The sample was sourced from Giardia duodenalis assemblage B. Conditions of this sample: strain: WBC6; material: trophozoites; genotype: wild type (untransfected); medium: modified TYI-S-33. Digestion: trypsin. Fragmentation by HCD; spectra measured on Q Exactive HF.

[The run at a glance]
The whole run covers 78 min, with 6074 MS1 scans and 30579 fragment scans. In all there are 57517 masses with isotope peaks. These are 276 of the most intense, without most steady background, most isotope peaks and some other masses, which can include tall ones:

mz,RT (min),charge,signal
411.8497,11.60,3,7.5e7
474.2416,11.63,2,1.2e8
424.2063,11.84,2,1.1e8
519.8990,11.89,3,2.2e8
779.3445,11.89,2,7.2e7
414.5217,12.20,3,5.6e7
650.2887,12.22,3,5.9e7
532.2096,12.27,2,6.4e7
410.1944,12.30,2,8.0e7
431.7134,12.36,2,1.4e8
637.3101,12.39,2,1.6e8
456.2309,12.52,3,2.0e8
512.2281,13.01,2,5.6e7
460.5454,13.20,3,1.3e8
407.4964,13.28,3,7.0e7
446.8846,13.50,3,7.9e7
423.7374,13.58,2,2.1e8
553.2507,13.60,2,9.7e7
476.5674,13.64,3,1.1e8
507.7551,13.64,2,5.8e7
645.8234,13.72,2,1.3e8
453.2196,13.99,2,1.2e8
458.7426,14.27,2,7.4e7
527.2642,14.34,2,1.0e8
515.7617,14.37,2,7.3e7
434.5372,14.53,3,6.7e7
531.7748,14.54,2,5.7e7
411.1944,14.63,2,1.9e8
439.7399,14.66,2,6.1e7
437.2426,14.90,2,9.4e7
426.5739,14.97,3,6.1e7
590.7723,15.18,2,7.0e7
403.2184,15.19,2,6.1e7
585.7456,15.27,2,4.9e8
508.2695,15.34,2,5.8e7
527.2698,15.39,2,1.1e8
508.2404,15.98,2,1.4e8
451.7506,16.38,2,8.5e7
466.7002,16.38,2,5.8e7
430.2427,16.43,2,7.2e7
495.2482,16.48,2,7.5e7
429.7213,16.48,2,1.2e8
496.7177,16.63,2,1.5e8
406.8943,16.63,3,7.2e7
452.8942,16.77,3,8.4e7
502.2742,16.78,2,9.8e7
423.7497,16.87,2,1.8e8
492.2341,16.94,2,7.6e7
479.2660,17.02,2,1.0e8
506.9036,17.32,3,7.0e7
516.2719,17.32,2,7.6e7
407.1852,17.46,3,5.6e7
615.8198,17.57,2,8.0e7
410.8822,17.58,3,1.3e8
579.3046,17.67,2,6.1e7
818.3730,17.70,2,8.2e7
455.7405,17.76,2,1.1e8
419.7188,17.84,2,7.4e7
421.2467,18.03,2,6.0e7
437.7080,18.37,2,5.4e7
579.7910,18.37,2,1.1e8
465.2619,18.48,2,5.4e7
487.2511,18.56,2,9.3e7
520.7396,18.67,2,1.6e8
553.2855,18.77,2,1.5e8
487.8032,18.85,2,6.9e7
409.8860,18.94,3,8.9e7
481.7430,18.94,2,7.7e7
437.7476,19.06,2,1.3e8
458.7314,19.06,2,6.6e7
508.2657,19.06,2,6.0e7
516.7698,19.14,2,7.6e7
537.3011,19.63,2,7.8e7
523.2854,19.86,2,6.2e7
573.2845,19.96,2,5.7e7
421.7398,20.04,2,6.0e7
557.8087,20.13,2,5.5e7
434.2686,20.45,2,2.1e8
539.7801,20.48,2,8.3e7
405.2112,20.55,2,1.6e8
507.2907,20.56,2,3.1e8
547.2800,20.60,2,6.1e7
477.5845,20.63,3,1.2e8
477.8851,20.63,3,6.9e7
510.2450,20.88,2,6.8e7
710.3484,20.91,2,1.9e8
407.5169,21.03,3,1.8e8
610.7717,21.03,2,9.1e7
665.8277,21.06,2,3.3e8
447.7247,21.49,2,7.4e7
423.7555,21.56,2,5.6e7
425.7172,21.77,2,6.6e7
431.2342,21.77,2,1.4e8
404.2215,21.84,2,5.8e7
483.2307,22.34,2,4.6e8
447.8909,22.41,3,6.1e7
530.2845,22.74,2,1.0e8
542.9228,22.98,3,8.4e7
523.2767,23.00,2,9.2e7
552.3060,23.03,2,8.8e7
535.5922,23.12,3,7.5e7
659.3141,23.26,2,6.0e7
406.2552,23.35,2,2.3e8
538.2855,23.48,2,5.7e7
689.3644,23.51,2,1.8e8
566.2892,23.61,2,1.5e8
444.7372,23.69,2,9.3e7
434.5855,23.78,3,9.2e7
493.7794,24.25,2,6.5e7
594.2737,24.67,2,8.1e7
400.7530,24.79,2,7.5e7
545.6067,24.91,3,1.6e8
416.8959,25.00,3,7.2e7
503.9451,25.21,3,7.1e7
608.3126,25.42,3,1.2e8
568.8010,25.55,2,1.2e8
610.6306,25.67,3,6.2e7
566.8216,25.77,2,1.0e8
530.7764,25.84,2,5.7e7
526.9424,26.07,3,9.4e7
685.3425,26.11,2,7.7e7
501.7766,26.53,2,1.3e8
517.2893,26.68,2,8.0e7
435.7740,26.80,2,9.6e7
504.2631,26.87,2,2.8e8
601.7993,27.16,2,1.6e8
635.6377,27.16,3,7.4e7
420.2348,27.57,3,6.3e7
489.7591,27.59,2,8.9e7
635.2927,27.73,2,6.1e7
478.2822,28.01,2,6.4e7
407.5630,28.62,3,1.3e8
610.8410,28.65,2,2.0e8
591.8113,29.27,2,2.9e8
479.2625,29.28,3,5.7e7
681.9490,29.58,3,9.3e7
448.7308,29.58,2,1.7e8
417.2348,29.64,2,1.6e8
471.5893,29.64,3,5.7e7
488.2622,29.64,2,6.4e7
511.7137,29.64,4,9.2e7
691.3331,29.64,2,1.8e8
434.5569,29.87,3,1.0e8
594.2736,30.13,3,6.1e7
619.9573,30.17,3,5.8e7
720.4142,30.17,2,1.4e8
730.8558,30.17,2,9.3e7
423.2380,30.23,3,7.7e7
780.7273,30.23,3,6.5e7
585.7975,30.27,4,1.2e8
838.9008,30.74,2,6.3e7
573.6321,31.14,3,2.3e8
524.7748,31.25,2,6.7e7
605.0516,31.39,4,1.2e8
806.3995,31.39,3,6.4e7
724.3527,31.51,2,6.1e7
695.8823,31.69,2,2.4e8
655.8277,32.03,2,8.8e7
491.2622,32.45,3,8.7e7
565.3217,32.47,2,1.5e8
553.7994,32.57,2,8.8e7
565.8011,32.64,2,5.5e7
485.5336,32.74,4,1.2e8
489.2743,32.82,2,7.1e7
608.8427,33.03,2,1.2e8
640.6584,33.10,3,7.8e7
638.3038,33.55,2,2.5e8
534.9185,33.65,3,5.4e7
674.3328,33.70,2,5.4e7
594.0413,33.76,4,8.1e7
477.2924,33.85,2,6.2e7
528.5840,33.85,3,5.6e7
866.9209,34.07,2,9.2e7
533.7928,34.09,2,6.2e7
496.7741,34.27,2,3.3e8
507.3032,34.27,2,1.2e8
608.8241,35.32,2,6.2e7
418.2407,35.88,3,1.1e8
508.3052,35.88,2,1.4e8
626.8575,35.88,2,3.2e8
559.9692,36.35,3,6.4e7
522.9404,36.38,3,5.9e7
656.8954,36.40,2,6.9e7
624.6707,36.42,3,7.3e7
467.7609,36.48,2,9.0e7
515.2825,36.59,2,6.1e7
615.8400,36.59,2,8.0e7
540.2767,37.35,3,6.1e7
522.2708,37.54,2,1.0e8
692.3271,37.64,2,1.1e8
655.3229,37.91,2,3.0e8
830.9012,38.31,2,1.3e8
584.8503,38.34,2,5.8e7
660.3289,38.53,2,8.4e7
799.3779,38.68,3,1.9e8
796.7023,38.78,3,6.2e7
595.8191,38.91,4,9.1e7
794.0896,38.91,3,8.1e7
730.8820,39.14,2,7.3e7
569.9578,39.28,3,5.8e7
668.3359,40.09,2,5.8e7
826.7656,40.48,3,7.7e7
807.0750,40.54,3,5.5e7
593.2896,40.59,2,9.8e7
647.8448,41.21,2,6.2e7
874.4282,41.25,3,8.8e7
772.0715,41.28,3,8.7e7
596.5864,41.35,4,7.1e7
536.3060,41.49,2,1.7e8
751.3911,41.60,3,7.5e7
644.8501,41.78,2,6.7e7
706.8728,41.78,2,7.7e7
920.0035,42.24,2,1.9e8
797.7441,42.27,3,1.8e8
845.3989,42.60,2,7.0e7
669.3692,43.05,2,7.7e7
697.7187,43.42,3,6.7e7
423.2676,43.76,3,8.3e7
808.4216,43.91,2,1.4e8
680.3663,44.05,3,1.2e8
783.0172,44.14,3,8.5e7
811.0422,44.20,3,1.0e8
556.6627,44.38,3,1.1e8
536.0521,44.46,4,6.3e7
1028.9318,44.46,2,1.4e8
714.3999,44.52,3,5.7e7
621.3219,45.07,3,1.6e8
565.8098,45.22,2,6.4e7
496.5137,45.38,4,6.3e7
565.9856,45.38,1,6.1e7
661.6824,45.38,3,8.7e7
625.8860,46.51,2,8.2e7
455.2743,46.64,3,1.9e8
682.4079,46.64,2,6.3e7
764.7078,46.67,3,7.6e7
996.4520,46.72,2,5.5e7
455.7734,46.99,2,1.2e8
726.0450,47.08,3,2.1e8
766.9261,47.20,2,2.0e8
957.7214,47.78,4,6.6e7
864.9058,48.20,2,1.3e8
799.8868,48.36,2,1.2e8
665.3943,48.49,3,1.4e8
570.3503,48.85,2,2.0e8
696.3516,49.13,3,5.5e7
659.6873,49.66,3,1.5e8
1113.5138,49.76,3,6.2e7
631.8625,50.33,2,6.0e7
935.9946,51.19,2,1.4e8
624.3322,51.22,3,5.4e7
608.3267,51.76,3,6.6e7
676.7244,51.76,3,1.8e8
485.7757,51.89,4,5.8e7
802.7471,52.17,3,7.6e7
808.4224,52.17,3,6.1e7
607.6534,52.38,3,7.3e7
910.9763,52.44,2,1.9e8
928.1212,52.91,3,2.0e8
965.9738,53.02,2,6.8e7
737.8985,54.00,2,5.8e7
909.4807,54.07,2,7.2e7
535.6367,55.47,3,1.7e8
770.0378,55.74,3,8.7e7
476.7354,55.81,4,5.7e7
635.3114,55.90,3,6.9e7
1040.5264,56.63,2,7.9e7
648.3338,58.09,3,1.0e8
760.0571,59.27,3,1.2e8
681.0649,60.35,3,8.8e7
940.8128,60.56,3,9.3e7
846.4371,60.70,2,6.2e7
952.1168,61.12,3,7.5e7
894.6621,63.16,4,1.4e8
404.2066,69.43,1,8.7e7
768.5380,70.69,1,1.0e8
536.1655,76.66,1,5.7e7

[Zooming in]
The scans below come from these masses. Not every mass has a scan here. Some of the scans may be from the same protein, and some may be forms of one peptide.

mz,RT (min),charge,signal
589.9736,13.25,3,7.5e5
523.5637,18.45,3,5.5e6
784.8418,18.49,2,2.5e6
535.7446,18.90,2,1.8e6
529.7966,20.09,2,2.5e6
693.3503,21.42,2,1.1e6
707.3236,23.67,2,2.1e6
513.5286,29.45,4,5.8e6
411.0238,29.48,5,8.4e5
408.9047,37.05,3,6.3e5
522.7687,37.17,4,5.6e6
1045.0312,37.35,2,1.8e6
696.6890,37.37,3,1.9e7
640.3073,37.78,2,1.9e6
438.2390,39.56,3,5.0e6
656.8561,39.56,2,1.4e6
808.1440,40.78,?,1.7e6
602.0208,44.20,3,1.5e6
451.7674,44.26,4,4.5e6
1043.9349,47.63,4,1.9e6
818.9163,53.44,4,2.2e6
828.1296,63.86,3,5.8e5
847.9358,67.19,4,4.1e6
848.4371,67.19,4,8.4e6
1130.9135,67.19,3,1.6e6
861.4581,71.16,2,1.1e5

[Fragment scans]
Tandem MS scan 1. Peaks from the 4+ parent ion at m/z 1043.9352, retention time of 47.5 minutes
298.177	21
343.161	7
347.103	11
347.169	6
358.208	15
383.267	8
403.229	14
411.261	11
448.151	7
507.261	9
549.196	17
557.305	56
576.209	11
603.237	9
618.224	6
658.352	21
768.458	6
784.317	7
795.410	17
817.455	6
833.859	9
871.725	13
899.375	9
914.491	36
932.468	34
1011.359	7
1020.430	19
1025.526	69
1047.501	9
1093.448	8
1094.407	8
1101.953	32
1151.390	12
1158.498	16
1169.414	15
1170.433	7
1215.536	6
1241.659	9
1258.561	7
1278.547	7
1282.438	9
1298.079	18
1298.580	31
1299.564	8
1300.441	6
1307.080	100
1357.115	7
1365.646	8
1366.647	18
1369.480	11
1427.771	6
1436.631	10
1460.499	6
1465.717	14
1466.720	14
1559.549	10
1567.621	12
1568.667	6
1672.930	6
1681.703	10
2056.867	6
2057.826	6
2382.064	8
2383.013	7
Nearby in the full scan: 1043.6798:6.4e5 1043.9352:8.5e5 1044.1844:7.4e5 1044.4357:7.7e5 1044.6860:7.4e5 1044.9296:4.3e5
What each peak is:
- 1307.080: y22++
- 557.305: y5
- 932.468: y8
- 1101.953: y18++
- 1298.580: y22-NH3++
- 658.352: y6
- 298.177: int PSL
- 1020.430: y17++
- 1298.079: y22-H2O++
- 795.410: y7
- 549.196: b5
- 1158.498: y19++
- 1169.414: b12
- 871.725: y22+++
- 1567.621: y13
- 1151.390: b12-H2O
- 347.103: int C[+57.0215]AD
- 411.261: int PSLL
- 1436.631: y24++
- 1559.549: b15
- 833.859: y14++
- 1047.501: y9
- 1282.438: b13-H2O
- 899.375: y15++
- 1093.448: y18-NH3++
- 1094.407: b11-H2O
- 1258.561: y21++
- 448.151: int TC[+57.0215]AD
- 1011.359: b10
- 784.317: y13++
- 1278.547: y11
- 347.169: y3
- 1300.441: b13
- 618.224: b6-H2O
- 1460.499: b14
Matches:
1) TTC[+57.0215]ADSTC[+57.0215]GGTGMC[+57.0215]VPSLLYNQMVC[+57.0215]EC[+57.0215]ADHHTPLDGR picked at isotope +1 99%

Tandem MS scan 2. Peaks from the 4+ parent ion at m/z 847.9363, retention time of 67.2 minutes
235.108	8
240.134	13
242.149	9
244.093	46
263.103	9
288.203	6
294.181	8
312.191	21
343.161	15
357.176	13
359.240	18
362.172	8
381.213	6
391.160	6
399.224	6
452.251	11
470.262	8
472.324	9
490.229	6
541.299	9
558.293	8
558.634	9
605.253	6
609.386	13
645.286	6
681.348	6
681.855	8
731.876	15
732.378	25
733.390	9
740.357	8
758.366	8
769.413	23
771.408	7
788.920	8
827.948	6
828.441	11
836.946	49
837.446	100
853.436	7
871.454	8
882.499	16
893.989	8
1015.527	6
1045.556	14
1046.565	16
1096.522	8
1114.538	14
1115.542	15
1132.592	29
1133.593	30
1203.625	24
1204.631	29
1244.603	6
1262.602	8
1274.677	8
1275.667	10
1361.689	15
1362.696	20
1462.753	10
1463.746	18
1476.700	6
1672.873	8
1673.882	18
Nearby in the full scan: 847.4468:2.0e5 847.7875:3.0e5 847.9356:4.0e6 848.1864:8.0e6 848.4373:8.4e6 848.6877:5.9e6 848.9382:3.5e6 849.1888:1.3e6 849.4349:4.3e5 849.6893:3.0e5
What each peak is:
- 836.946: y15++
- 244.093: int QD
- 1133.593: y9 13C
- 1132.592: y9
- 1204.631: y10 13C
- 732.378: y13++ 13C
- 1203.625: y10
- 769.413: y6
- 312.191: int PLT
- 1362.696: y12 13C
- 359.240: y3
- 1463.746: y13 13C
- 1046.565: y8 13C
- 882.499: y7
- 1115.542: b10 13C
- 731.876: y13++
- 1361.689: y12
- 343.161: int NDL
- 1045.556: y8
- 1114.538: b10
- 240.134: b2-H2O
- 357.176: int LQD
- 609.386: y5
- 828.441: y15-NH3++
- 1462.753: y13
- 472.324: y4
- 263.103: int DF
- 242.149: int LQ
- 541.299: int PLTSAA
- 235.108: int DF-CO
- 558.293: y15+++
- 1672.873: y15
- 470.262: int DLLQ
- 758.366: b7
- 294.181: int PLT-H2O
- 1274.677: y11
- 740.357: b7-H2O
- 681.855: y12++ 13C
- 362.172: int DFV
- 1096.522: b10-H2O
- 871.454: b8
- 853.436: b8-H2O
- 490.229: int QDFV
- 681.348: y12++
- 399.224: int PLTS
- 391.160: int QDF
- 645.286: b6
- 288.203: y2
- 1244.603: b11-NH3
- 827.948: y15-H2O++
Matches:
1) EKTGNDLLQDFVDQIPLTSAASYLC[+57.0215]HLAIR 99%

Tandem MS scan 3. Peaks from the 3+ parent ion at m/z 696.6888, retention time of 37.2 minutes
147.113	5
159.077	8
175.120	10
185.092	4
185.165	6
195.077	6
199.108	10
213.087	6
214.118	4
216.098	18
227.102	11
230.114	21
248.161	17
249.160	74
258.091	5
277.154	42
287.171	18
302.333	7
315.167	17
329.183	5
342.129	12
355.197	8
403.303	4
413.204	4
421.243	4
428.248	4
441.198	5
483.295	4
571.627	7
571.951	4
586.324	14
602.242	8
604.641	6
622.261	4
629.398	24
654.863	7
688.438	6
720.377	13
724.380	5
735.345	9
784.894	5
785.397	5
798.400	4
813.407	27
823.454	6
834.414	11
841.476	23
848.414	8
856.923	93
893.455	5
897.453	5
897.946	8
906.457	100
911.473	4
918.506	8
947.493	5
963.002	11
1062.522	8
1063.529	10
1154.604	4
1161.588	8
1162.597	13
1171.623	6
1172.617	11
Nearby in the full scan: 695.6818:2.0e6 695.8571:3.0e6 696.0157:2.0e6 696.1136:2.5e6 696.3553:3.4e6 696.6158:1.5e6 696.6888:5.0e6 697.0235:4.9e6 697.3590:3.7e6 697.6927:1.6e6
What each peak is:
- 906.457: y16++
- 856.923: y15++
- 249.160: a2
- 277.154: b2
- 813.407: y14++
- 586.324: y10++
- 720.377: y12++
- 963.002: y17++
- 175.120: y1
- 848.414: y15-NH3++
- 897.946: y16-NH3++
- 654.863: y11++
- 604.641: y16+++
- 1171.623: y10
- 213.087: int PD
- 688.438: y6
- 785.397: y13++ 13C
- 897.453: y16-H2O++
- 784.894: y13++
- 185.092: int PD-CO
- 1154.604: y10-NH3
Matches:
1) YLVSGEMHPDRDLTSIVR 99%

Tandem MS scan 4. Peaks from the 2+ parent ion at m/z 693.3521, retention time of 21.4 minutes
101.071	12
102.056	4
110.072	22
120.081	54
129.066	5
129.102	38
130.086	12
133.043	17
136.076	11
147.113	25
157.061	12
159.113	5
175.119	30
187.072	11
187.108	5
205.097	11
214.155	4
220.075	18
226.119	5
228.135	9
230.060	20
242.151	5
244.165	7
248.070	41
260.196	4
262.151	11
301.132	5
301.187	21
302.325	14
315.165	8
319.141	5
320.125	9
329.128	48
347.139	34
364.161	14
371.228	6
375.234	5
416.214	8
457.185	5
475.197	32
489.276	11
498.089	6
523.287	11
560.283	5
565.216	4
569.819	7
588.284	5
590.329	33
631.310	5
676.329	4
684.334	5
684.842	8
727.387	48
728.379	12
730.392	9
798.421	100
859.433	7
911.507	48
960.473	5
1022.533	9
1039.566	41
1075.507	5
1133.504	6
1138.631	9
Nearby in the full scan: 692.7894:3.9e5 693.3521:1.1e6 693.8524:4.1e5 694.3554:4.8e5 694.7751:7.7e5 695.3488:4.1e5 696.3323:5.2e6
What each peak is:
- 798.421: y7
- 911.507: y8
- 329.128: b3-H2O
- 727.387: y6
- 248.070: b2
- 1039.566: y9
- 347.139: b3
- 590.329: y5
- 475.197: b4
- 175.119: y1
- 110.072: H immonium
- 230.060: b2-H2O
- 220.075: a2
- 133.043: a1
- 101.071: Q immonium
- 262.151: y2
- 489.276: y4
- 1022.533: y9-NH3
- 228.135: int VQ
- 1138.631: y10
- 315.165: int SVQ
- 684.842: p-NH3++
- 416.214: int TNLS
- 569.819: y10++
- 242.151: int QI
- 457.185: b4-H2O
- 588.284: b5
- 375.234: y3
- 159.113: int SV-CO
- 187.108: int SV
- 319.141: a3
- 560.283: a5
- 214.155: int QI-CO
Matches:
1) C[+57.0215]SVQIAHTNLSR 99%
Source protein: Serine/threonine-protein phosphatase 2A 55 kDa regulatory subunit B (QR46_3540, A0A132NQW5)

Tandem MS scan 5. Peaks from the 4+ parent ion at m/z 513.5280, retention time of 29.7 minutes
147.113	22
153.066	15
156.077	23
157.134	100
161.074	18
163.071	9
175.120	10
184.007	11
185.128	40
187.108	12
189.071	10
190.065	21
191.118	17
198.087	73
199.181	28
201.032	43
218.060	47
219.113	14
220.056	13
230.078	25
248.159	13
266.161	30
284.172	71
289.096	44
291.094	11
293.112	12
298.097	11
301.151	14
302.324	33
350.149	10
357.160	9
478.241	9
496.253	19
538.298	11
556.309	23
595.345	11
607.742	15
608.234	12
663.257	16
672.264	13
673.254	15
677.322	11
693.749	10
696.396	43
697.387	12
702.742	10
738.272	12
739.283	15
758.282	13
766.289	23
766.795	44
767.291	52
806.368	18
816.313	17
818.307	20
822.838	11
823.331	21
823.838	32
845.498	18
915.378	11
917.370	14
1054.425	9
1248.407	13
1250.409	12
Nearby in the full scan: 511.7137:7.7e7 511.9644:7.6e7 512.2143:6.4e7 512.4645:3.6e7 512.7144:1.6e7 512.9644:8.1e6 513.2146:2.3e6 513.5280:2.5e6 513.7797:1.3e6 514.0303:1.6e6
What each peak is:
- 556.309: b6
- 147.113: y1
- 845.498: y7
- 248.159: y2
- 538.298: b6-H2O
Matches:
1) KVSPGSISSYEAPHIHITK 60%

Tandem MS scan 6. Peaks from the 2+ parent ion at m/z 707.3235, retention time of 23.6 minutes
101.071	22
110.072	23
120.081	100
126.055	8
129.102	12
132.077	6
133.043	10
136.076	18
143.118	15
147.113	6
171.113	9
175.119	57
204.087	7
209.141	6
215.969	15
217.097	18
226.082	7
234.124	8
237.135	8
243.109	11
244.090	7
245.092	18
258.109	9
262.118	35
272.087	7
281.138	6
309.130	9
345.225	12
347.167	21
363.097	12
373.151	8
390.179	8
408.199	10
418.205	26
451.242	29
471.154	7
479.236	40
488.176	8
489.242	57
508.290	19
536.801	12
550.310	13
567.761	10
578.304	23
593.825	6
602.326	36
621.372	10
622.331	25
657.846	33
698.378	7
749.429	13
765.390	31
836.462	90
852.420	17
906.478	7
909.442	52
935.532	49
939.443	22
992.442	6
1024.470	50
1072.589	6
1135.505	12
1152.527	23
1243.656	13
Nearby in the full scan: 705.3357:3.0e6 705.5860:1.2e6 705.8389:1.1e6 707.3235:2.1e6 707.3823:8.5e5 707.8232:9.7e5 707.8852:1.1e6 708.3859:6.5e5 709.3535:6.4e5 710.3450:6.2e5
What each peak is:
- 120.081: F immonium
- 489.242: y5
- 175.119: y1
- 909.442: y9
- 1024.470: y10
- 602.326: y6
- 262.118: b2
- 765.390: y7
- 418.205: y4
- 1152.527: y11
- 101.071: Q immonium
- 347.167: y3
- 136.076: Y immonium
- 245.092: b2-NH3
- 852.420: y8
- 1135.505: y11-NH3
- 243.109: int NQ
- 567.761: y11-H2O++
- 234.124: a2
- 373.151: b3-NH3
- 390.179: b3
- 488.176: b4-NH3
Matches:
1) FNQDGSYIAAGDR 99%
Source protein: Serine/threonine-protein phosphatase 2A 55 kDa regulatory subunit B (QR46_3540, A0A132NQW5)
Apparently also in the isolation window: VAGGGHVSQIYAVR (2+, m/z 707.38): b2 171.113, y3 345.225, b6 479.236, y4 508.290, b7 578.304, y5 621.372, y6 749.429, y7 836.462, b10 906.478, y8 935.532, y9 1072.589, y12 1243.656

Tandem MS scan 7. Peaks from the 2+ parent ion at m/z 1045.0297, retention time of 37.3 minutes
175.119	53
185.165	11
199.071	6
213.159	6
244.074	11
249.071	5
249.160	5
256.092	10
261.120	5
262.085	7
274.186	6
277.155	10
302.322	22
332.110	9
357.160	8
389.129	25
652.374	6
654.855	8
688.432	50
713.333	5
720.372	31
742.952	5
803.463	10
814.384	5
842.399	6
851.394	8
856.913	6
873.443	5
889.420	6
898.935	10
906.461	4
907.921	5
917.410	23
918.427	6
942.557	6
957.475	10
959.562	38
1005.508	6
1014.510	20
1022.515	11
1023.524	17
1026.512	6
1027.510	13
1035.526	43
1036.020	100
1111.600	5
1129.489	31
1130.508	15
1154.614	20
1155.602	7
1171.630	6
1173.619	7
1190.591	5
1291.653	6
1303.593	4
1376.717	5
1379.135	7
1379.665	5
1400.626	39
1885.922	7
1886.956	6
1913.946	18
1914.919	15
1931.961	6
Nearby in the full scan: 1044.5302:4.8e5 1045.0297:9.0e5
What each peak is:
- 1036.020: p-NH3++
- 175.119: y1
- 688.432: y6
- 1035.526: p-H2O++
- 1400.626: b12
- 959.562: y8
- 720.372: y12++
- 1129.489: b10
- 917.410: b8
- 1154.614: y10-NH3
- 1913.946: b17
- 185.165: int LV-CO
- 803.463: y7
- 957.475: b17++
- 898.935: b16-H2O++
- 277.155: b2
- 851.394: b15++
- 654.855: y11++
- 1171.630: y10
- 842.399: b15-H2O++
- 274.186: y2
- 889.420: a8
- 856.913: y15++
- 213.159: int LV
- 1291.653: y11-NH3
- 249.160: a2
- 906.461: y16++
Matches:
1) YLVSGEMHPDRDLTSIVR picked at isotope +1 99%

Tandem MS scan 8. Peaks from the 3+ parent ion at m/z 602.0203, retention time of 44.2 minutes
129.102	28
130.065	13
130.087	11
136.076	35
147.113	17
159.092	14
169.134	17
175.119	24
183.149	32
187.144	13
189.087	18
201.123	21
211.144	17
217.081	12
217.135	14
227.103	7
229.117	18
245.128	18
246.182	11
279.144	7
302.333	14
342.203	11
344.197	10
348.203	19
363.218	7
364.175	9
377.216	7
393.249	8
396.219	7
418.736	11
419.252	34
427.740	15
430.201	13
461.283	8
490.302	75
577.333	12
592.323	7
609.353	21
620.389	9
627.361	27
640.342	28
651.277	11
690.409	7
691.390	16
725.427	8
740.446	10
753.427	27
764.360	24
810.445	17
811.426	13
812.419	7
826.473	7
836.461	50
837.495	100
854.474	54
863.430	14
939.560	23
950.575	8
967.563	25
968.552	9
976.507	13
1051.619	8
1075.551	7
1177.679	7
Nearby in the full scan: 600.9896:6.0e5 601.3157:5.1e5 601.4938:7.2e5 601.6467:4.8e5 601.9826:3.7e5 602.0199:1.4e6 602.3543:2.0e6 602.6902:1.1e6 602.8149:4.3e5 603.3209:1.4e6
What each peak is:
- 837.495: y7
- 490.302: y4
- 854.474: b8
- 836.461: b8-H2O
- 419.252: y7++
- 183.149: int PL-CO
- 640.342: b6
- 129.102: y1-H2O
- 753.427: b7
- 627.361: y5
- 967.563: b9
- 939.560: a9
- 348.203: int PIH
- 245.128: int PF
- 189.087: a2
- 147.113: y1
- 211.144: int PL
- 691.390: int PIHPFV
- 427.740: b8++
- 217.135: int PF-CO
- 430.201: b4
- 217.081: b2
- 418.736: b8-H2O++
- 130.087: y1-NH3
- 246.182: y2
- 740.446: y6
- 344.197: int PFV
- 393.249: y3
- 1051.619: y9
- 725.427: a7
- 950.575: y8
- 461.283: int LPIH
- 592.323: int PIHPF
- 1177.679: b11
- 826.473: a8
- 377.216: b7++
Matches:
1) SEGRPLITLPIHPFVK 70%
2) SEGRPLITIPIHPFVK 25%
Leucine and isoleucine cannot be told apart here.
Source protein: Serine/threonine-protein phosphatase 2A 55 kDa regulatory subunit B (QR46_3540, A0A132NQW5)

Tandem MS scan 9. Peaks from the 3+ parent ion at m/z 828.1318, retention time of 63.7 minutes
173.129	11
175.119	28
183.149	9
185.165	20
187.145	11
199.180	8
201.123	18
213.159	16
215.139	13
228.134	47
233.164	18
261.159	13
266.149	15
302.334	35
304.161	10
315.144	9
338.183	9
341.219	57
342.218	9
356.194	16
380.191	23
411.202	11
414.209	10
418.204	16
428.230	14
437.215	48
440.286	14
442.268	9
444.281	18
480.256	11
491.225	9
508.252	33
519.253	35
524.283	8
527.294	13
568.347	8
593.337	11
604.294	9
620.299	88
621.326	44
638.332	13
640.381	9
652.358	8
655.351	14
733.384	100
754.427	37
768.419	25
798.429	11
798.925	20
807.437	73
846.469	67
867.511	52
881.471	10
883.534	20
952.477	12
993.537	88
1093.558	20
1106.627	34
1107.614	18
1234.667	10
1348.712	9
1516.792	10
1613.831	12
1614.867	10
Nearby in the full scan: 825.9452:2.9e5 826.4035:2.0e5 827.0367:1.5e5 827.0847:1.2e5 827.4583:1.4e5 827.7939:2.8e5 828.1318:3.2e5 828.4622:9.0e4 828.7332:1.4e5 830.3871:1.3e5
What each peak is:
- 733.384: y6
- 620.299: y5
- 993.537: y8
- 807.437: y15++
- 846.469: y7
- 341.219: b3
- 867.511: b7
- 437.215: int PPANG
- 228.134: int VQ
- 754.427: b6
- 519.253: y4
- 1106.627: y9
- 508.252: int PPANGA
- 175.119: y1
- 380.191: int PPAN
- 185.165: a2
- 798.925: y15-NH3++
- 233.164: int LF-CO
- 418.204: y3
- 213.159: b2
- 356.194: int QVQ
- 266.149: int PPA
- 440.286: b4
- 428.230: int QWL
- 261.159: int LF
- 215.139: int LT
- 527.294: int VQWL
- 798.429: y15-H2O++
- 187.145: int LT-CO
- 304.161: y2
- 1234.667: y11
- 315.144: int QW
- 1348.712: y12
- 524.283: int PANGAL
- 568.347: b5
Matches:
1) IVQVQWLPPANGALFLLTTNER picked at isotope +2 99%
Source protein: Serine/threonine-protein phosphatase 2A 55 kDa regulatory subunit B (QR46_3540, A0A132NQW5)

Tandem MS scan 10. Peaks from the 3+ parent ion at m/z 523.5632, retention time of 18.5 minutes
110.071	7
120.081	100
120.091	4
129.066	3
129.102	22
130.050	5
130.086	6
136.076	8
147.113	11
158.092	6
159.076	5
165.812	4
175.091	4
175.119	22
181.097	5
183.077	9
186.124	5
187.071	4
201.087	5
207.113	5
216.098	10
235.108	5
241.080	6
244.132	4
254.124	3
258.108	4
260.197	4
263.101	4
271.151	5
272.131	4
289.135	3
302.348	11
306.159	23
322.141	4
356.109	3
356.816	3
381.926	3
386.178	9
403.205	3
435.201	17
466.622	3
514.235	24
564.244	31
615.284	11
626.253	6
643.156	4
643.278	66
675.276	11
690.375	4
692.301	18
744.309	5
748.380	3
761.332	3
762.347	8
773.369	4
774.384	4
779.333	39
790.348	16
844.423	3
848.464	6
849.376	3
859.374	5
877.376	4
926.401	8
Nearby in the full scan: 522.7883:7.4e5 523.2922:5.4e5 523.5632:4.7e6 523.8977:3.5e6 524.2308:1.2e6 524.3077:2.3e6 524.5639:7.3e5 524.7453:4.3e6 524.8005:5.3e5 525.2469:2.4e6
What each peak is:
- 120.081: F immonium
- 643.278: b5
- 779.333: y6
- 564.244: y4
- 514.235: b4
- 306.159: y2
- 175.119: y1
- 692.301: y5
- 435.201: y3
- 790.348: b6
- 675.276: y5-NH3
- 615.284: a5
- 216.098: int SQ
- 386.178: b3
- 926.401: y7
- 762.347: a6
- 158.092: y1-NH3
- 626.253: b5-NH3
- 859.374: b7-H2O
- 271.151: b2
- 207.113: int FS-CO
- 235.108: int FS
- 258.108: int QE
- 877.376: b7
- 322.141: b5++
- 254.124: b2-NH3
- 289.135: y2-NH3
Matches:
1) NRDQEFSQEEMR 99%

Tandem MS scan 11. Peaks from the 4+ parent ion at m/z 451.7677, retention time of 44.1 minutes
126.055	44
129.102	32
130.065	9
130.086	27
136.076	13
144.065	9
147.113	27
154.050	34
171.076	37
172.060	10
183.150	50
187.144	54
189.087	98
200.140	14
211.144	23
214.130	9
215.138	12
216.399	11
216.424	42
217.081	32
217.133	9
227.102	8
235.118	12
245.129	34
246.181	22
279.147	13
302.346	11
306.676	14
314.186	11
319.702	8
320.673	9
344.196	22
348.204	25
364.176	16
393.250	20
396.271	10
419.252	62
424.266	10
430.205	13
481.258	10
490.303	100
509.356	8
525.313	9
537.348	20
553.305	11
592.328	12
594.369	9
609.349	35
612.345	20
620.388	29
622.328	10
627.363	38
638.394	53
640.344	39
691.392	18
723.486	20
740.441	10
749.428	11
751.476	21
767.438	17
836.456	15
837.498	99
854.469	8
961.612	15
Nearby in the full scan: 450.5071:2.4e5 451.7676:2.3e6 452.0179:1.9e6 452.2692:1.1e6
What each peak is:
- 490.303: y4
- 837.498: y7
- 189.087: a2
- 419.252: y7++
- 187.144: int IT-CO
- 183.150: int PL-CO
- 640.344: b6
- 627.363: y5
- 245.129: int PF
- 129.102: y1-H2O
- 217.081: b2
- 147.113: y1
- 130.086: y1-NH3
- 348.204: int PIH
- 211.144: int PL
- 344.196: int PFV
- 246.181: y2
- 393.250: y3
- 612.345: a6
- 691.392: int PIHPFV
- 836.456: b8-H2O
- 430.205: b4
- 235.118: int HP
- 592.328: int PIHPF
- 215.138: int IT
- 314.186: y5++
- 622.328: b6-H2O
- 740.441: y6
- 424.266: int GRPL
- 481.258: int HPFV
- 214.130: int GR
- 217.133: int PF-CO
- 320.673: b6++
- 854.469: b8
Matches:
1) SEGRPLITLPIHPFVK 70%
2) SEGRPLITIPIHPFVK 25%
Leucine and isoleucine cannot be told apart here.
Source protein: Serine/threonine-protein phosphatase 2A 55 kDa regulatory subunit B (QR46_3540, A0A132NQW5)

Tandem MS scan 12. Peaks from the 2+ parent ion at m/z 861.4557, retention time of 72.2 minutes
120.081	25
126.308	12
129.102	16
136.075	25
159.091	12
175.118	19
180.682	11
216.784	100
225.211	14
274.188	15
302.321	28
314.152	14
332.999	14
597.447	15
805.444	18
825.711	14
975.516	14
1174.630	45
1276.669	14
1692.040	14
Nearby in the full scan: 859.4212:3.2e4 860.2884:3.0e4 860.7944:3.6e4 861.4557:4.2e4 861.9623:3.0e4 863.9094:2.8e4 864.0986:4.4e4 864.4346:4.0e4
What each peak is: none made
Matches: none found

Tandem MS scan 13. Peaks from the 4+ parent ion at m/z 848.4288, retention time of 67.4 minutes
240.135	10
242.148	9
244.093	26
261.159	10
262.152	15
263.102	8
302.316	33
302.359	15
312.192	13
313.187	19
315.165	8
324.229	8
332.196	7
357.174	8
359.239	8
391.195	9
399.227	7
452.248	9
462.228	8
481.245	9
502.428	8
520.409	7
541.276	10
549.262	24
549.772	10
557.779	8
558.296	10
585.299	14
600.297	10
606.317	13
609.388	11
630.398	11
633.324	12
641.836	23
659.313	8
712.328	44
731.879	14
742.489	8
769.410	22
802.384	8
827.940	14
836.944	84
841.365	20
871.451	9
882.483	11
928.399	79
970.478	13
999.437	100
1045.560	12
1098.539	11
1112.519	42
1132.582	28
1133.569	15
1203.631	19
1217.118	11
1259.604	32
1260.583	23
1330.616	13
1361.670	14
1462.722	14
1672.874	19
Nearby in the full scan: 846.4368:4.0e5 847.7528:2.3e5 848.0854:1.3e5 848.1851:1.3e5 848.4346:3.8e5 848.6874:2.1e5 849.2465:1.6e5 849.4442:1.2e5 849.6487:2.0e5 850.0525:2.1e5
What each peak is:
- 836.944: y15++
- 1132.582: y9
- 549.262: b10-NH3++
- 769.410: y6
- 1672.874: y15
- 1203.631: y10
- 827.940: y15-H2O++
- 1462.722: y13
- 731.879: y13++
- 312.192: int PLT
- 1045.560: y8
- 882.483: y7
- 609.388: y5
- 240.135: b2-H2O
- 558.296: y15+++
- 871.451: b8
- 357.174: int LQD
- 324.229: int IPL
- 557.779: b10++
- 359.239: y3
- 802.384: b14++
Matches:
1) EKTGNDLLQDFVDQIPLTSAASYLC[+57.0215]HLAIR picked at isotope +2 65%
2) EKTGNDLLQDFVDQ[+0.9840]IPLTSAASYLC[+57.0215]HLAIR picked at isotope +1 15%
3) EKTGNDLLQ[+0.9840]DFVDQIPLTSAASYLC[+57.0215]HLAIR picked at isotope +1 10%
The 1 Da shift has two readings: isotope or deamidation.

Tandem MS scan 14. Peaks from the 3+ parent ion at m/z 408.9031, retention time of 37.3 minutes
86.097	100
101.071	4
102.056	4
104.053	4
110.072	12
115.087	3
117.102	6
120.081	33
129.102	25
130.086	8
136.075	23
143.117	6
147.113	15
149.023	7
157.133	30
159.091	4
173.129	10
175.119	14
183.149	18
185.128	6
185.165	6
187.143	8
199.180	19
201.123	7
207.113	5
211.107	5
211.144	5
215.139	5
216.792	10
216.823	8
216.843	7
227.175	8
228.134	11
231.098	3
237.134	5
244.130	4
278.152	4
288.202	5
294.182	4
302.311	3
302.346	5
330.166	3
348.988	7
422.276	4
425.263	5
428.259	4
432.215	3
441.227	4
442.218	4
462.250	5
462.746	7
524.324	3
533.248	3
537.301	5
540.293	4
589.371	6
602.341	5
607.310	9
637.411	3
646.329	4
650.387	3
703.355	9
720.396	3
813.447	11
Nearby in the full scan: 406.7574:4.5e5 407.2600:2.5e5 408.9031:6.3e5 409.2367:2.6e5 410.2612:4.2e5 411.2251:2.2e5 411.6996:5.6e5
What each peak is:
- 86.097: L/I immonium
- 120.081: F immonium
- 157.133: a2
- 129.102: y1-H2O
- 136.075: Y immonium
- 147.113: y1
- 228.134: int VQ
- 813.447: y6
- 130.086: y1-NH3
- 462.746: y7-NH3++
- 185.128: b2
- 462.250: y7-H2O++
- 537.301: y4
- 294.182: y2
- 244.130: int DK
- 422.276: y3
- 101.071: Q immonium
- 650.387: y5
Matches:
1) ALVQYIDKFK 99%

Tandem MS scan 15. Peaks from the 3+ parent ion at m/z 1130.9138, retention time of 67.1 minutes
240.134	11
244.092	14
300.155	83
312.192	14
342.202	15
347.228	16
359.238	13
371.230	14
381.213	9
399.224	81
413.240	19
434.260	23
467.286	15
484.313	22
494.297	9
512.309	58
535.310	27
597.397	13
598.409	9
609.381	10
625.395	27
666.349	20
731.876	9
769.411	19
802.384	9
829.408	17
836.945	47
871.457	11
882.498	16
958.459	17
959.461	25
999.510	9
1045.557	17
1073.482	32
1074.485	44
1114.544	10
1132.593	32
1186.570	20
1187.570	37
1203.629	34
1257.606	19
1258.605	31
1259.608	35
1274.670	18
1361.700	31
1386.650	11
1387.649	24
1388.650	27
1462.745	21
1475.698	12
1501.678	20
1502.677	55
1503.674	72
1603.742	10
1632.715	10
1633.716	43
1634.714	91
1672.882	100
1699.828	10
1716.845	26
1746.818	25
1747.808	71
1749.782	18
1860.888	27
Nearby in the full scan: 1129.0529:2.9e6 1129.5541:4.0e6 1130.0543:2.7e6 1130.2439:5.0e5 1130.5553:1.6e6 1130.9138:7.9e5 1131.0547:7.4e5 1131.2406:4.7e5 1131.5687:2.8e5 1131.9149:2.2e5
What each peak is:
- 1672.882: y15
- 399.224: int PLTS
- 836.945: y15++
- 1203.629: y10
- 1132.593: y9
- 1361.700: y12
- 1716.845: b15
- 1462.745: y13
- 769.411: y6
- 1274.670: y11
- 1045.557: y8
- 882.498: y7
- 342.202: int DLL
- 312.192: int PLT
- 359.238: y3
- 1475.698: b13
- 240.134: b2-H2O
- 871.457: b8
- 1114.544: b10
- 1699.828: b15-NH3
- 609.381: y5
- 731.876: y13++
- 802.384: b14++
- 999.510: b9
Matches:
1) EKTGNDLLQDFVDQIPLTSAASYLC[+57.0215]HLAIR picked at isotope +2 99%

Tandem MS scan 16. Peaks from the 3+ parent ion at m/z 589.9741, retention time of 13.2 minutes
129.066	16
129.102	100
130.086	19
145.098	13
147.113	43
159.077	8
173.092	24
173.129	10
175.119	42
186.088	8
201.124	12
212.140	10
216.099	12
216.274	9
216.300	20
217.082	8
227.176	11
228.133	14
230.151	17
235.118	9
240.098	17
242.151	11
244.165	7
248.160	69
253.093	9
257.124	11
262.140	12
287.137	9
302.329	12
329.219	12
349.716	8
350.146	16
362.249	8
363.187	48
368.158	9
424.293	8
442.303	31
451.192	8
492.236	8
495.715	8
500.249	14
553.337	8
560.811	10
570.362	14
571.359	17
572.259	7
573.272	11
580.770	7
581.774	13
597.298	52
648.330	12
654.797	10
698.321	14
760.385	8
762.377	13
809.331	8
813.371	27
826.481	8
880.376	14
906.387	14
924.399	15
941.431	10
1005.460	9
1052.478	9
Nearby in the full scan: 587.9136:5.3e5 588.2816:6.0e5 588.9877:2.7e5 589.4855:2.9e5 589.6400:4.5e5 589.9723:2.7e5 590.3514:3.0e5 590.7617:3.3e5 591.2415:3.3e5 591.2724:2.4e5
What each peak is:
- 129.102: y1-H2O
- 248.160: y2
- 597.298: y5
- 363.187: y3
- 147.113: y1
- 442.303: b4
- 813.371: y7
- 173.092: y3-H2O++
- 130.086: y1-NH3
- 230.151: b2
- 350.146: int PHD
- 924.399: y8-NH3
- 570.362: b5
- 500.249: y4
- 329.219: b3
- 201.124: int TV
- 257.124: int QQ
- 242.151: int IQ
- 654.797: y11-NH3++
- 212.140: b2-H2O
- 173.129: int TV-CO
- 941.431: y8
- 253.093: int HD
- 235.118: int PH
- 1052.478: y9-NH3
- 760.385: b13++
- 424.293: b4-H2O
- 349.716: b6++
- 553.337: b5-NH3
- 826.481: b7
- 451.192: int DTPH
- 217.082: int DT
Matches:
1) KTVIQQQQDTPHDTK picked at isotope +1 99%

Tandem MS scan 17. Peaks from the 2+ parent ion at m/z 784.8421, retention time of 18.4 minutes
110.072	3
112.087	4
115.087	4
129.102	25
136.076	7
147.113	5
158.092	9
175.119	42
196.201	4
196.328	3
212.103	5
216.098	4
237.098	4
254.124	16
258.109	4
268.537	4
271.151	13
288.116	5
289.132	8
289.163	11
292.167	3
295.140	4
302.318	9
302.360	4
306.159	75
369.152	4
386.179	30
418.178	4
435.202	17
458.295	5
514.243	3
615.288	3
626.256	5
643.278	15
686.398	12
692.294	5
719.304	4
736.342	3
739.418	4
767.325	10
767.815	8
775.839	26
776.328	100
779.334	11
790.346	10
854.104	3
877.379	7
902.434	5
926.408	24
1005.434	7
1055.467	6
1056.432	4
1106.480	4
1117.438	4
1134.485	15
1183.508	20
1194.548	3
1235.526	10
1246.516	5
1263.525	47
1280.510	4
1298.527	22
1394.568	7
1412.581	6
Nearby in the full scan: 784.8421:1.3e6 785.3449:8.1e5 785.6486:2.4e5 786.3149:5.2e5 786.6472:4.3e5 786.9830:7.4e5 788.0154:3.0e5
The same neutral mass as scan 10, at another charge and at about the same time. Recurring here: scan 10's b6, b7, y1, y2, y3, y5, y6 and y7.
What each peak is:
- 776.328: p-NH3++
- 306.159: y2
- 1263.525: b10
- 175.119: y1
- 386.179: b3
- 775.839: p-H2O++
- 926.408: y7
- 1298.527: y10
- 1183.508: y9
- 435.202: y3
- 254.124: b2-NH3
- 1134.485: b9
- 643.278: b5
- 271.151: b2
- 779.334: y6
- 790.346: b6
- 1235.526: a10
- 158.092: y1-NH3
- 289.132: y2-NH3
- 1005.434: b8
- 877.379: b7
- 1394.568: b11
- 1246.516: b10-NH3
- 626.256: b5-NH3
- 692.294: y5
- 112.087: R-NH3 immonium
- 1106.480: a9
- 1280.510: y10-H2O
- 258.109: int QE
- 719.304: y11-NH3++
- 1117.438: b9-NH3
- 369.152: b3-NH3
- 216.098: int SQ
- 418.178: y3-NH3
- 615.288: a5
- 514.243: b4
Matches:
1) NRDQEFSQEEMR 99%

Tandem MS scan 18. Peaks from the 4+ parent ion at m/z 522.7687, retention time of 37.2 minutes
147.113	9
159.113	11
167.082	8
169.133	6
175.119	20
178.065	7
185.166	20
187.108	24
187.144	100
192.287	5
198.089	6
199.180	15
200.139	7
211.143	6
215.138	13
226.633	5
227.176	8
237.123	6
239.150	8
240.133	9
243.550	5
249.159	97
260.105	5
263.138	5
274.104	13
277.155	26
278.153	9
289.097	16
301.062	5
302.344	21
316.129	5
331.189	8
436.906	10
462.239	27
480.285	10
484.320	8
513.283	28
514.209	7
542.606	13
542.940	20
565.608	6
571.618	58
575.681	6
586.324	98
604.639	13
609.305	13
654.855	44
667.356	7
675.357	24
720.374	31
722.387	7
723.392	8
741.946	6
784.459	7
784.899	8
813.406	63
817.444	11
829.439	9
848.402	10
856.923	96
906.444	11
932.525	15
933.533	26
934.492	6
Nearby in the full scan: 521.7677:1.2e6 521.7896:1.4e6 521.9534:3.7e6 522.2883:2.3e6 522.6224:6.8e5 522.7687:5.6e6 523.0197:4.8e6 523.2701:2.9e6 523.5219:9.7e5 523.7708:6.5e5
Same neutral mass as scan 3, at another charge and at about the same time. Shared peaks include that scan's y1, y10++, y11++, y12++, y13++, y14++, y15++ and y16+++.
What each peak is:
- 586.324: y10++
- 249.159: a2
- 856.923: y15++
- 813.406: y14++
- 571.618: y15+++
- 654.855: y11++
- 720.374: y12++
- 277.155: b2
- 187.108: int VS
- 542.940: y14+++ 13C
- 175.119: y1
- 274.104: int SGE
- 542.606: y14+++
- 604.639: y16+++
- 159.113: int VS-CO
- 436.906: y11+++
- 480.285: y8++
- 848.402: y15-NH3++
- 784.899: y13++
Matches:
1) YLVSGEMHPDRDLTSIVR 99%
Apparently also in the isolation window: TLC[+57.0215]QKPILFPSMK (3+, m/z 521.62): y1 147.113, b2 215.138, y2 278.153, y4 462.239, y5 609.305, y6 722.387, y8 932.525

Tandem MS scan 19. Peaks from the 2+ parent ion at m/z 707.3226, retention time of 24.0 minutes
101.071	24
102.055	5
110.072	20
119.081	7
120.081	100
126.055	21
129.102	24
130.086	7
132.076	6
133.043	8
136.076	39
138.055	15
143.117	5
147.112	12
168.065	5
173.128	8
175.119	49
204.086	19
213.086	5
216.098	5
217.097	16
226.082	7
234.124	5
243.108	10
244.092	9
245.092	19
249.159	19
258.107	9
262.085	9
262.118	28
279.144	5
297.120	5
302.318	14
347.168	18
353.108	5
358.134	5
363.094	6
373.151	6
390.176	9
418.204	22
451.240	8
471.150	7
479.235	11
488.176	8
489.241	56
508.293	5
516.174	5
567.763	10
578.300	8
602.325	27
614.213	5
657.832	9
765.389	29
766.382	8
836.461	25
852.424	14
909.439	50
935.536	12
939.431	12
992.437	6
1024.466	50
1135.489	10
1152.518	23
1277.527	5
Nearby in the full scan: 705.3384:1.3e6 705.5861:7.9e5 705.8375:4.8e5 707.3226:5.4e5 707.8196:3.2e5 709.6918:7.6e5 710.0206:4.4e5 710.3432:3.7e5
The same precursor as scan 6 and at about the same time. The peaks in common include that scan's y4, y5, y6, y7, y8, y9, y10 and y11.
What each peak is:
- 120.081: F immonium
- 489.241: y5
- 909.439: y9
- 1024.466: y10
- 175.119: y1
- 136.076: Y immonium
- 765.389: y7
- 262.118: b2
- 602.325: y6
- 101.071: Q immonium
- 1152.518: y11
- 418.204: y4
- 245.092: b2-NH3
- 347.168: y3
- 852.424: y8
- 243.108: int NQ
- 567.763: y11-H2O++
- 1135.489: y11-NH3
- 244.092: int QD
- 390.176: b3
- 488.176: b4-NH3
- 373.151: b3-NH3
- 358.134: int NQD
- 216.098: int QD-CO
- 234.124: a2
Matches:
1) FNQDGSYIAAGDR 99%
Source protein: Serine/threonine-protein phosphatase 2A 55 kDa regulatory subunit B (QR46_3540, A0A132NQW5)

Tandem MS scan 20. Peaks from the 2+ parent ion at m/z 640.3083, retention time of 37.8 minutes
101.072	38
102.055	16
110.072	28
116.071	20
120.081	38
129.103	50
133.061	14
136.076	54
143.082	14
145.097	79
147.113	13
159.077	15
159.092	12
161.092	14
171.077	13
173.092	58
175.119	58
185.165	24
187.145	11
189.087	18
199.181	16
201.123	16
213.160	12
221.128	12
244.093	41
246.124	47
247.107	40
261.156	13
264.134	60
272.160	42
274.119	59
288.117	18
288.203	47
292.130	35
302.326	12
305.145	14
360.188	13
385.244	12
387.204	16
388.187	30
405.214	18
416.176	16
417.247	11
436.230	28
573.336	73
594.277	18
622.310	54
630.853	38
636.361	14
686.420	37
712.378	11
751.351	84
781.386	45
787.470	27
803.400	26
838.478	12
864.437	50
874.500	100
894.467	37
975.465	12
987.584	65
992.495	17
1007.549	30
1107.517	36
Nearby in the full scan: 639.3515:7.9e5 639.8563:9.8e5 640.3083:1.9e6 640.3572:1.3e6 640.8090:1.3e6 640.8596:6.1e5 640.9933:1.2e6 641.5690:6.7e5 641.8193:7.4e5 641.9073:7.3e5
What each peak is:
- 751.351: y5
- 145.097: a2
- 175.119: y1
- 173.092: b2
- 622.310: y4
- 864.437: y6
- 101.072: Q immonium
- 120.081: F immonium
- 1107.517: y8
- 436.230: y3
- 288.117: b3
- 992.495: y7
- 416.176: b4
- 102.055: E immonium
- 975.465: y7-NH3
- 159.092: W immonium
Matches:
1) TADQIEWNFR 99%
Source protein: Serine/threonine-protein phosphatase 2A 55 kDa regulatory subunit B (QR46_3540, A0A132NQW5)
Apparently also in the isolation window: QYISTIGVEIR (2+, m/z 639.86): y2 288.203, b2 292.130, b3 405.214, y3 417.247, y5 573.336, y6 686.420, y7 787.470, y8 874.500, y9 987.584

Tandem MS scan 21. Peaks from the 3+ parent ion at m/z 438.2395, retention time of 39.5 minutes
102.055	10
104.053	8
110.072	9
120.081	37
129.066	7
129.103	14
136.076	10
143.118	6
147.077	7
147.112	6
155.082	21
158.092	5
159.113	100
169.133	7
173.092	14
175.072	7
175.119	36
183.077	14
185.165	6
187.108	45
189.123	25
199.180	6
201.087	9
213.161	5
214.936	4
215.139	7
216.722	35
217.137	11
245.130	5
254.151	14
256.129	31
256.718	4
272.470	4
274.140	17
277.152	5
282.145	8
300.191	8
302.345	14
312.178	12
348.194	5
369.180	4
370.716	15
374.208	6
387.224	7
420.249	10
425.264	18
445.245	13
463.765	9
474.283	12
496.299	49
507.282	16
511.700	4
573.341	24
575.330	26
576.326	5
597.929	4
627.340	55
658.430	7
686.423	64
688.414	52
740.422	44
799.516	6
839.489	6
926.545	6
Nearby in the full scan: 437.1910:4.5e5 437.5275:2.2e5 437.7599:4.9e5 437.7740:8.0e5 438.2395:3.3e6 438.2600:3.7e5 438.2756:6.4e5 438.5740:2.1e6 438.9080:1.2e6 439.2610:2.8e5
What each peak is:
- 627.340: y5
- 496.299: y4
- 740.422: y6
- 175.119: y1
- 256.129: int VSS-H2O
- 425.264: y3
- 274.140: int VSS
- 507.282: y9++
- 370.716: y6++
- 173.092: a2
- 183.077: b2-H2O
- 312.178: y2
- 102.055: a1
- 420.249: y7++
- 201.087: b2
- 463.765: y8++
- 110.072: H immonium
- 300.191: int SVL
- 104.053: M immonium
- 282.145: b3-H2O
- 387.224: int SSVL
- 839.489: y7
- 158.092: y1-NH3
- 369.180: b4-H2O
Matches:
1) EAVSSVLMALHR 99%

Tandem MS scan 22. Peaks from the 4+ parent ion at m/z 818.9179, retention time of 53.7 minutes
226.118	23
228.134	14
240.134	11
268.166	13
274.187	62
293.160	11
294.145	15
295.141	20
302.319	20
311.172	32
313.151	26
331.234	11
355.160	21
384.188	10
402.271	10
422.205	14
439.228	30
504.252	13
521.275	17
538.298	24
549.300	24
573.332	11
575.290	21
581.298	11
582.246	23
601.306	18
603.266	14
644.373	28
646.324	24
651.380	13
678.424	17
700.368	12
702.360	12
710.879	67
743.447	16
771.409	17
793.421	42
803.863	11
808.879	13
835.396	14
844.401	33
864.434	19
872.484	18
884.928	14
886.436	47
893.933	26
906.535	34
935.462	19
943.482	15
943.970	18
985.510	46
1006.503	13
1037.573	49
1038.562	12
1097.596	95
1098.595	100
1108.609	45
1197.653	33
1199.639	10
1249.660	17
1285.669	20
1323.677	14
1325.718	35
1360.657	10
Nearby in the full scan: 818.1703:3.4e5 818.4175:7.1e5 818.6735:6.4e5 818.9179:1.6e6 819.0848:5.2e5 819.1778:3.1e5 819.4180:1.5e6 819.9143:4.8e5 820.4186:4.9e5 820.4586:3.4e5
What each peak is:
- 1098.595: y10 13C
- 1097.596: y10
- 274.187: y2
- 1325.718: y25-NH3++
- 844.401: b15++
- 644.373: y6
- 893.933: b16++
- 549.300: y10++
- 355.160: int PQE
- 1285.669: y12
- 872.484: y8
- 743.447: y7
- 943.482: b17++
- 884.928: b16-H2O++
- 603.266: b5
- 835.396: b15-H2O++
- 808.879: b14++
- 240.134: b2-H2O
- 573.332: y5
Matches:
1) EKETDPSVHTPTFFAVVVSTPQEVALADVR picked at isotope +3 90%

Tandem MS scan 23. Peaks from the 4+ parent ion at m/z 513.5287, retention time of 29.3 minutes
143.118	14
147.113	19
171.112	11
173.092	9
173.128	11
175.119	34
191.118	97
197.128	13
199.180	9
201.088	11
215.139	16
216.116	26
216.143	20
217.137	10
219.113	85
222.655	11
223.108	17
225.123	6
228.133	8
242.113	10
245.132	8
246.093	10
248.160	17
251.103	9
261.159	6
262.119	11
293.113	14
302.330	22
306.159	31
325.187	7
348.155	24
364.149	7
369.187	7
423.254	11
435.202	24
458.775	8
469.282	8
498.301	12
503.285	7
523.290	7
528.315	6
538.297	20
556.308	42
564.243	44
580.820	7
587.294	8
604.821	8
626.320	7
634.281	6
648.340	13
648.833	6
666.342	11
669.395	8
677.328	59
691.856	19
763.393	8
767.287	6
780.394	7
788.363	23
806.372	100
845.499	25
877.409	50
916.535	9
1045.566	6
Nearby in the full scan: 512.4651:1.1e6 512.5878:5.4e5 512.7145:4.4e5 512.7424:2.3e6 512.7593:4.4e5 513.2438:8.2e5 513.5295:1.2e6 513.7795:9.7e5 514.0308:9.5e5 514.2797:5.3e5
What each peak is:
- 556.308: b6
- 845.499: y7
- 538.297: b6-H2O
- 147.113: y1
- 691.856: y12++
- 248.160: y2
- 648.340: y11++
- 498.301: y4
- 423.254: y7++
- 916.535: y8
- 458.775: y8++
- 469.282: b5
- 604.821: y10++
- 669.395: b7
- 523.290: y9++
- 528.315: a6
- 1045.566: y9
Matches:
1) KVSPGSISSYEAPHIHITK 99%
Apparently also in the isolation window: FAELEEMR (2+, m/z 512.74): y1 175.119, b2 219.113, y2 306.159, b3 348.155, y3 435.202, y4 564.243, y5 677.328, y6 806.372, y7 877.409

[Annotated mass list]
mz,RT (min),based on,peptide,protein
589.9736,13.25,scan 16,KTVIQQQQDTPHDTK picked at isotope +1,-
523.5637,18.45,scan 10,NRDQEFSQEEMR,-
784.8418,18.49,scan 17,NRDQEFSQEEMR,-
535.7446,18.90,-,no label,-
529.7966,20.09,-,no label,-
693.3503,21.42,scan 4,C[+57.0215]SVQIAHTNLSR,Serine/threonine-protein phosphatase 2A 55 kDa regulatory subunit B (A0A132NQW5)
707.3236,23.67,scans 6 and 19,FNQDGSYIAAGDR,Serine/threonine-protein phosphatase 2A 55 kDa regulatory subunit B (A0A132NQW5)
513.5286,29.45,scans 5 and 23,KVSPGSISSYEAPHIHITK,-
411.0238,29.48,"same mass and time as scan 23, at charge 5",KVSPGSISSYEAPHIHITK,-
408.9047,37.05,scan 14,ALVQYIDKFK,-
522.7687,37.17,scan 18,YLVSGEMHPDRDLTSIVR,-
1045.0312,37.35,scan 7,YLVSGEMHPDRDLTSIVR picked at isotope +1,-
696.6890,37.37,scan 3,YLVSGEMHPDRDLTSIVR,-
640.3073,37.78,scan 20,TADQIEWNFR,Serine/threonine-protein phosphatase 2A 55 kDa regulatory subunit B (A0A132NQW5)
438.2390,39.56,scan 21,EAVSSVLMALHR,-
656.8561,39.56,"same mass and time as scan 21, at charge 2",EAVSSVLMALHR,-
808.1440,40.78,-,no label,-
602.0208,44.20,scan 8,SEGRPLITLPIHPFVK (I or L uncertain),Serine/threonine-protein phosphatase 2A 55 kDa regulatory subunit B (A0A132NQW5)
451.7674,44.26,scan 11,SEGRPLITLPIHPFVK (I or L uncertain),Serine/threonine-protein phosphatase 2A 55 kDa regulatory subunit B (A0A132NQW5)
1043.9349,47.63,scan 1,TTC[+57.0215]ADSTC[+57.0215]GGTGMC[+57.0215]VPSLLYNQMVC[+57.0215]EC[+57.0215]ADHHTPLDGR picked at isotope +1,-
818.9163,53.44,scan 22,EKETDPSVHTPTFFAVVVSTPQEVALADVR picked at isotope +3,-
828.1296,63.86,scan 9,IVQVQWLPPANGALFLLTTNER picked at isotope +2,Serine/threonine-protein phosphatase 2A 55 kDa regulatory subunit B (A0A132NQW5)
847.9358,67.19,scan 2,EKTGNDLLQDFVDQIPLTSAASYLC[+57.0215]HLAIR,-
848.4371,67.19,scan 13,EKTGNDLLQDFVDQIPLTSAASYLC[+57.0215]HLAIR picked at isotope +2 (uncertain),-
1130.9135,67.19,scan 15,EKTGNDLLQDFVDQIPLTSAASYLC[+57.0215]HLAIR picked at isotope +2,-
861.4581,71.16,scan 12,no label,-

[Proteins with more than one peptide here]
- Scans 4, 6, 8, 9, 11, 19 and 20: 5 peptides of Serine/threonine-protein phosphatase 2A 55 kDa regulatory subunit B (QR46_3540, A0A132NQW5). These scans cover residues 5-14, 37-49, 96-117, 128-139 and 322-337 of its 463 residues.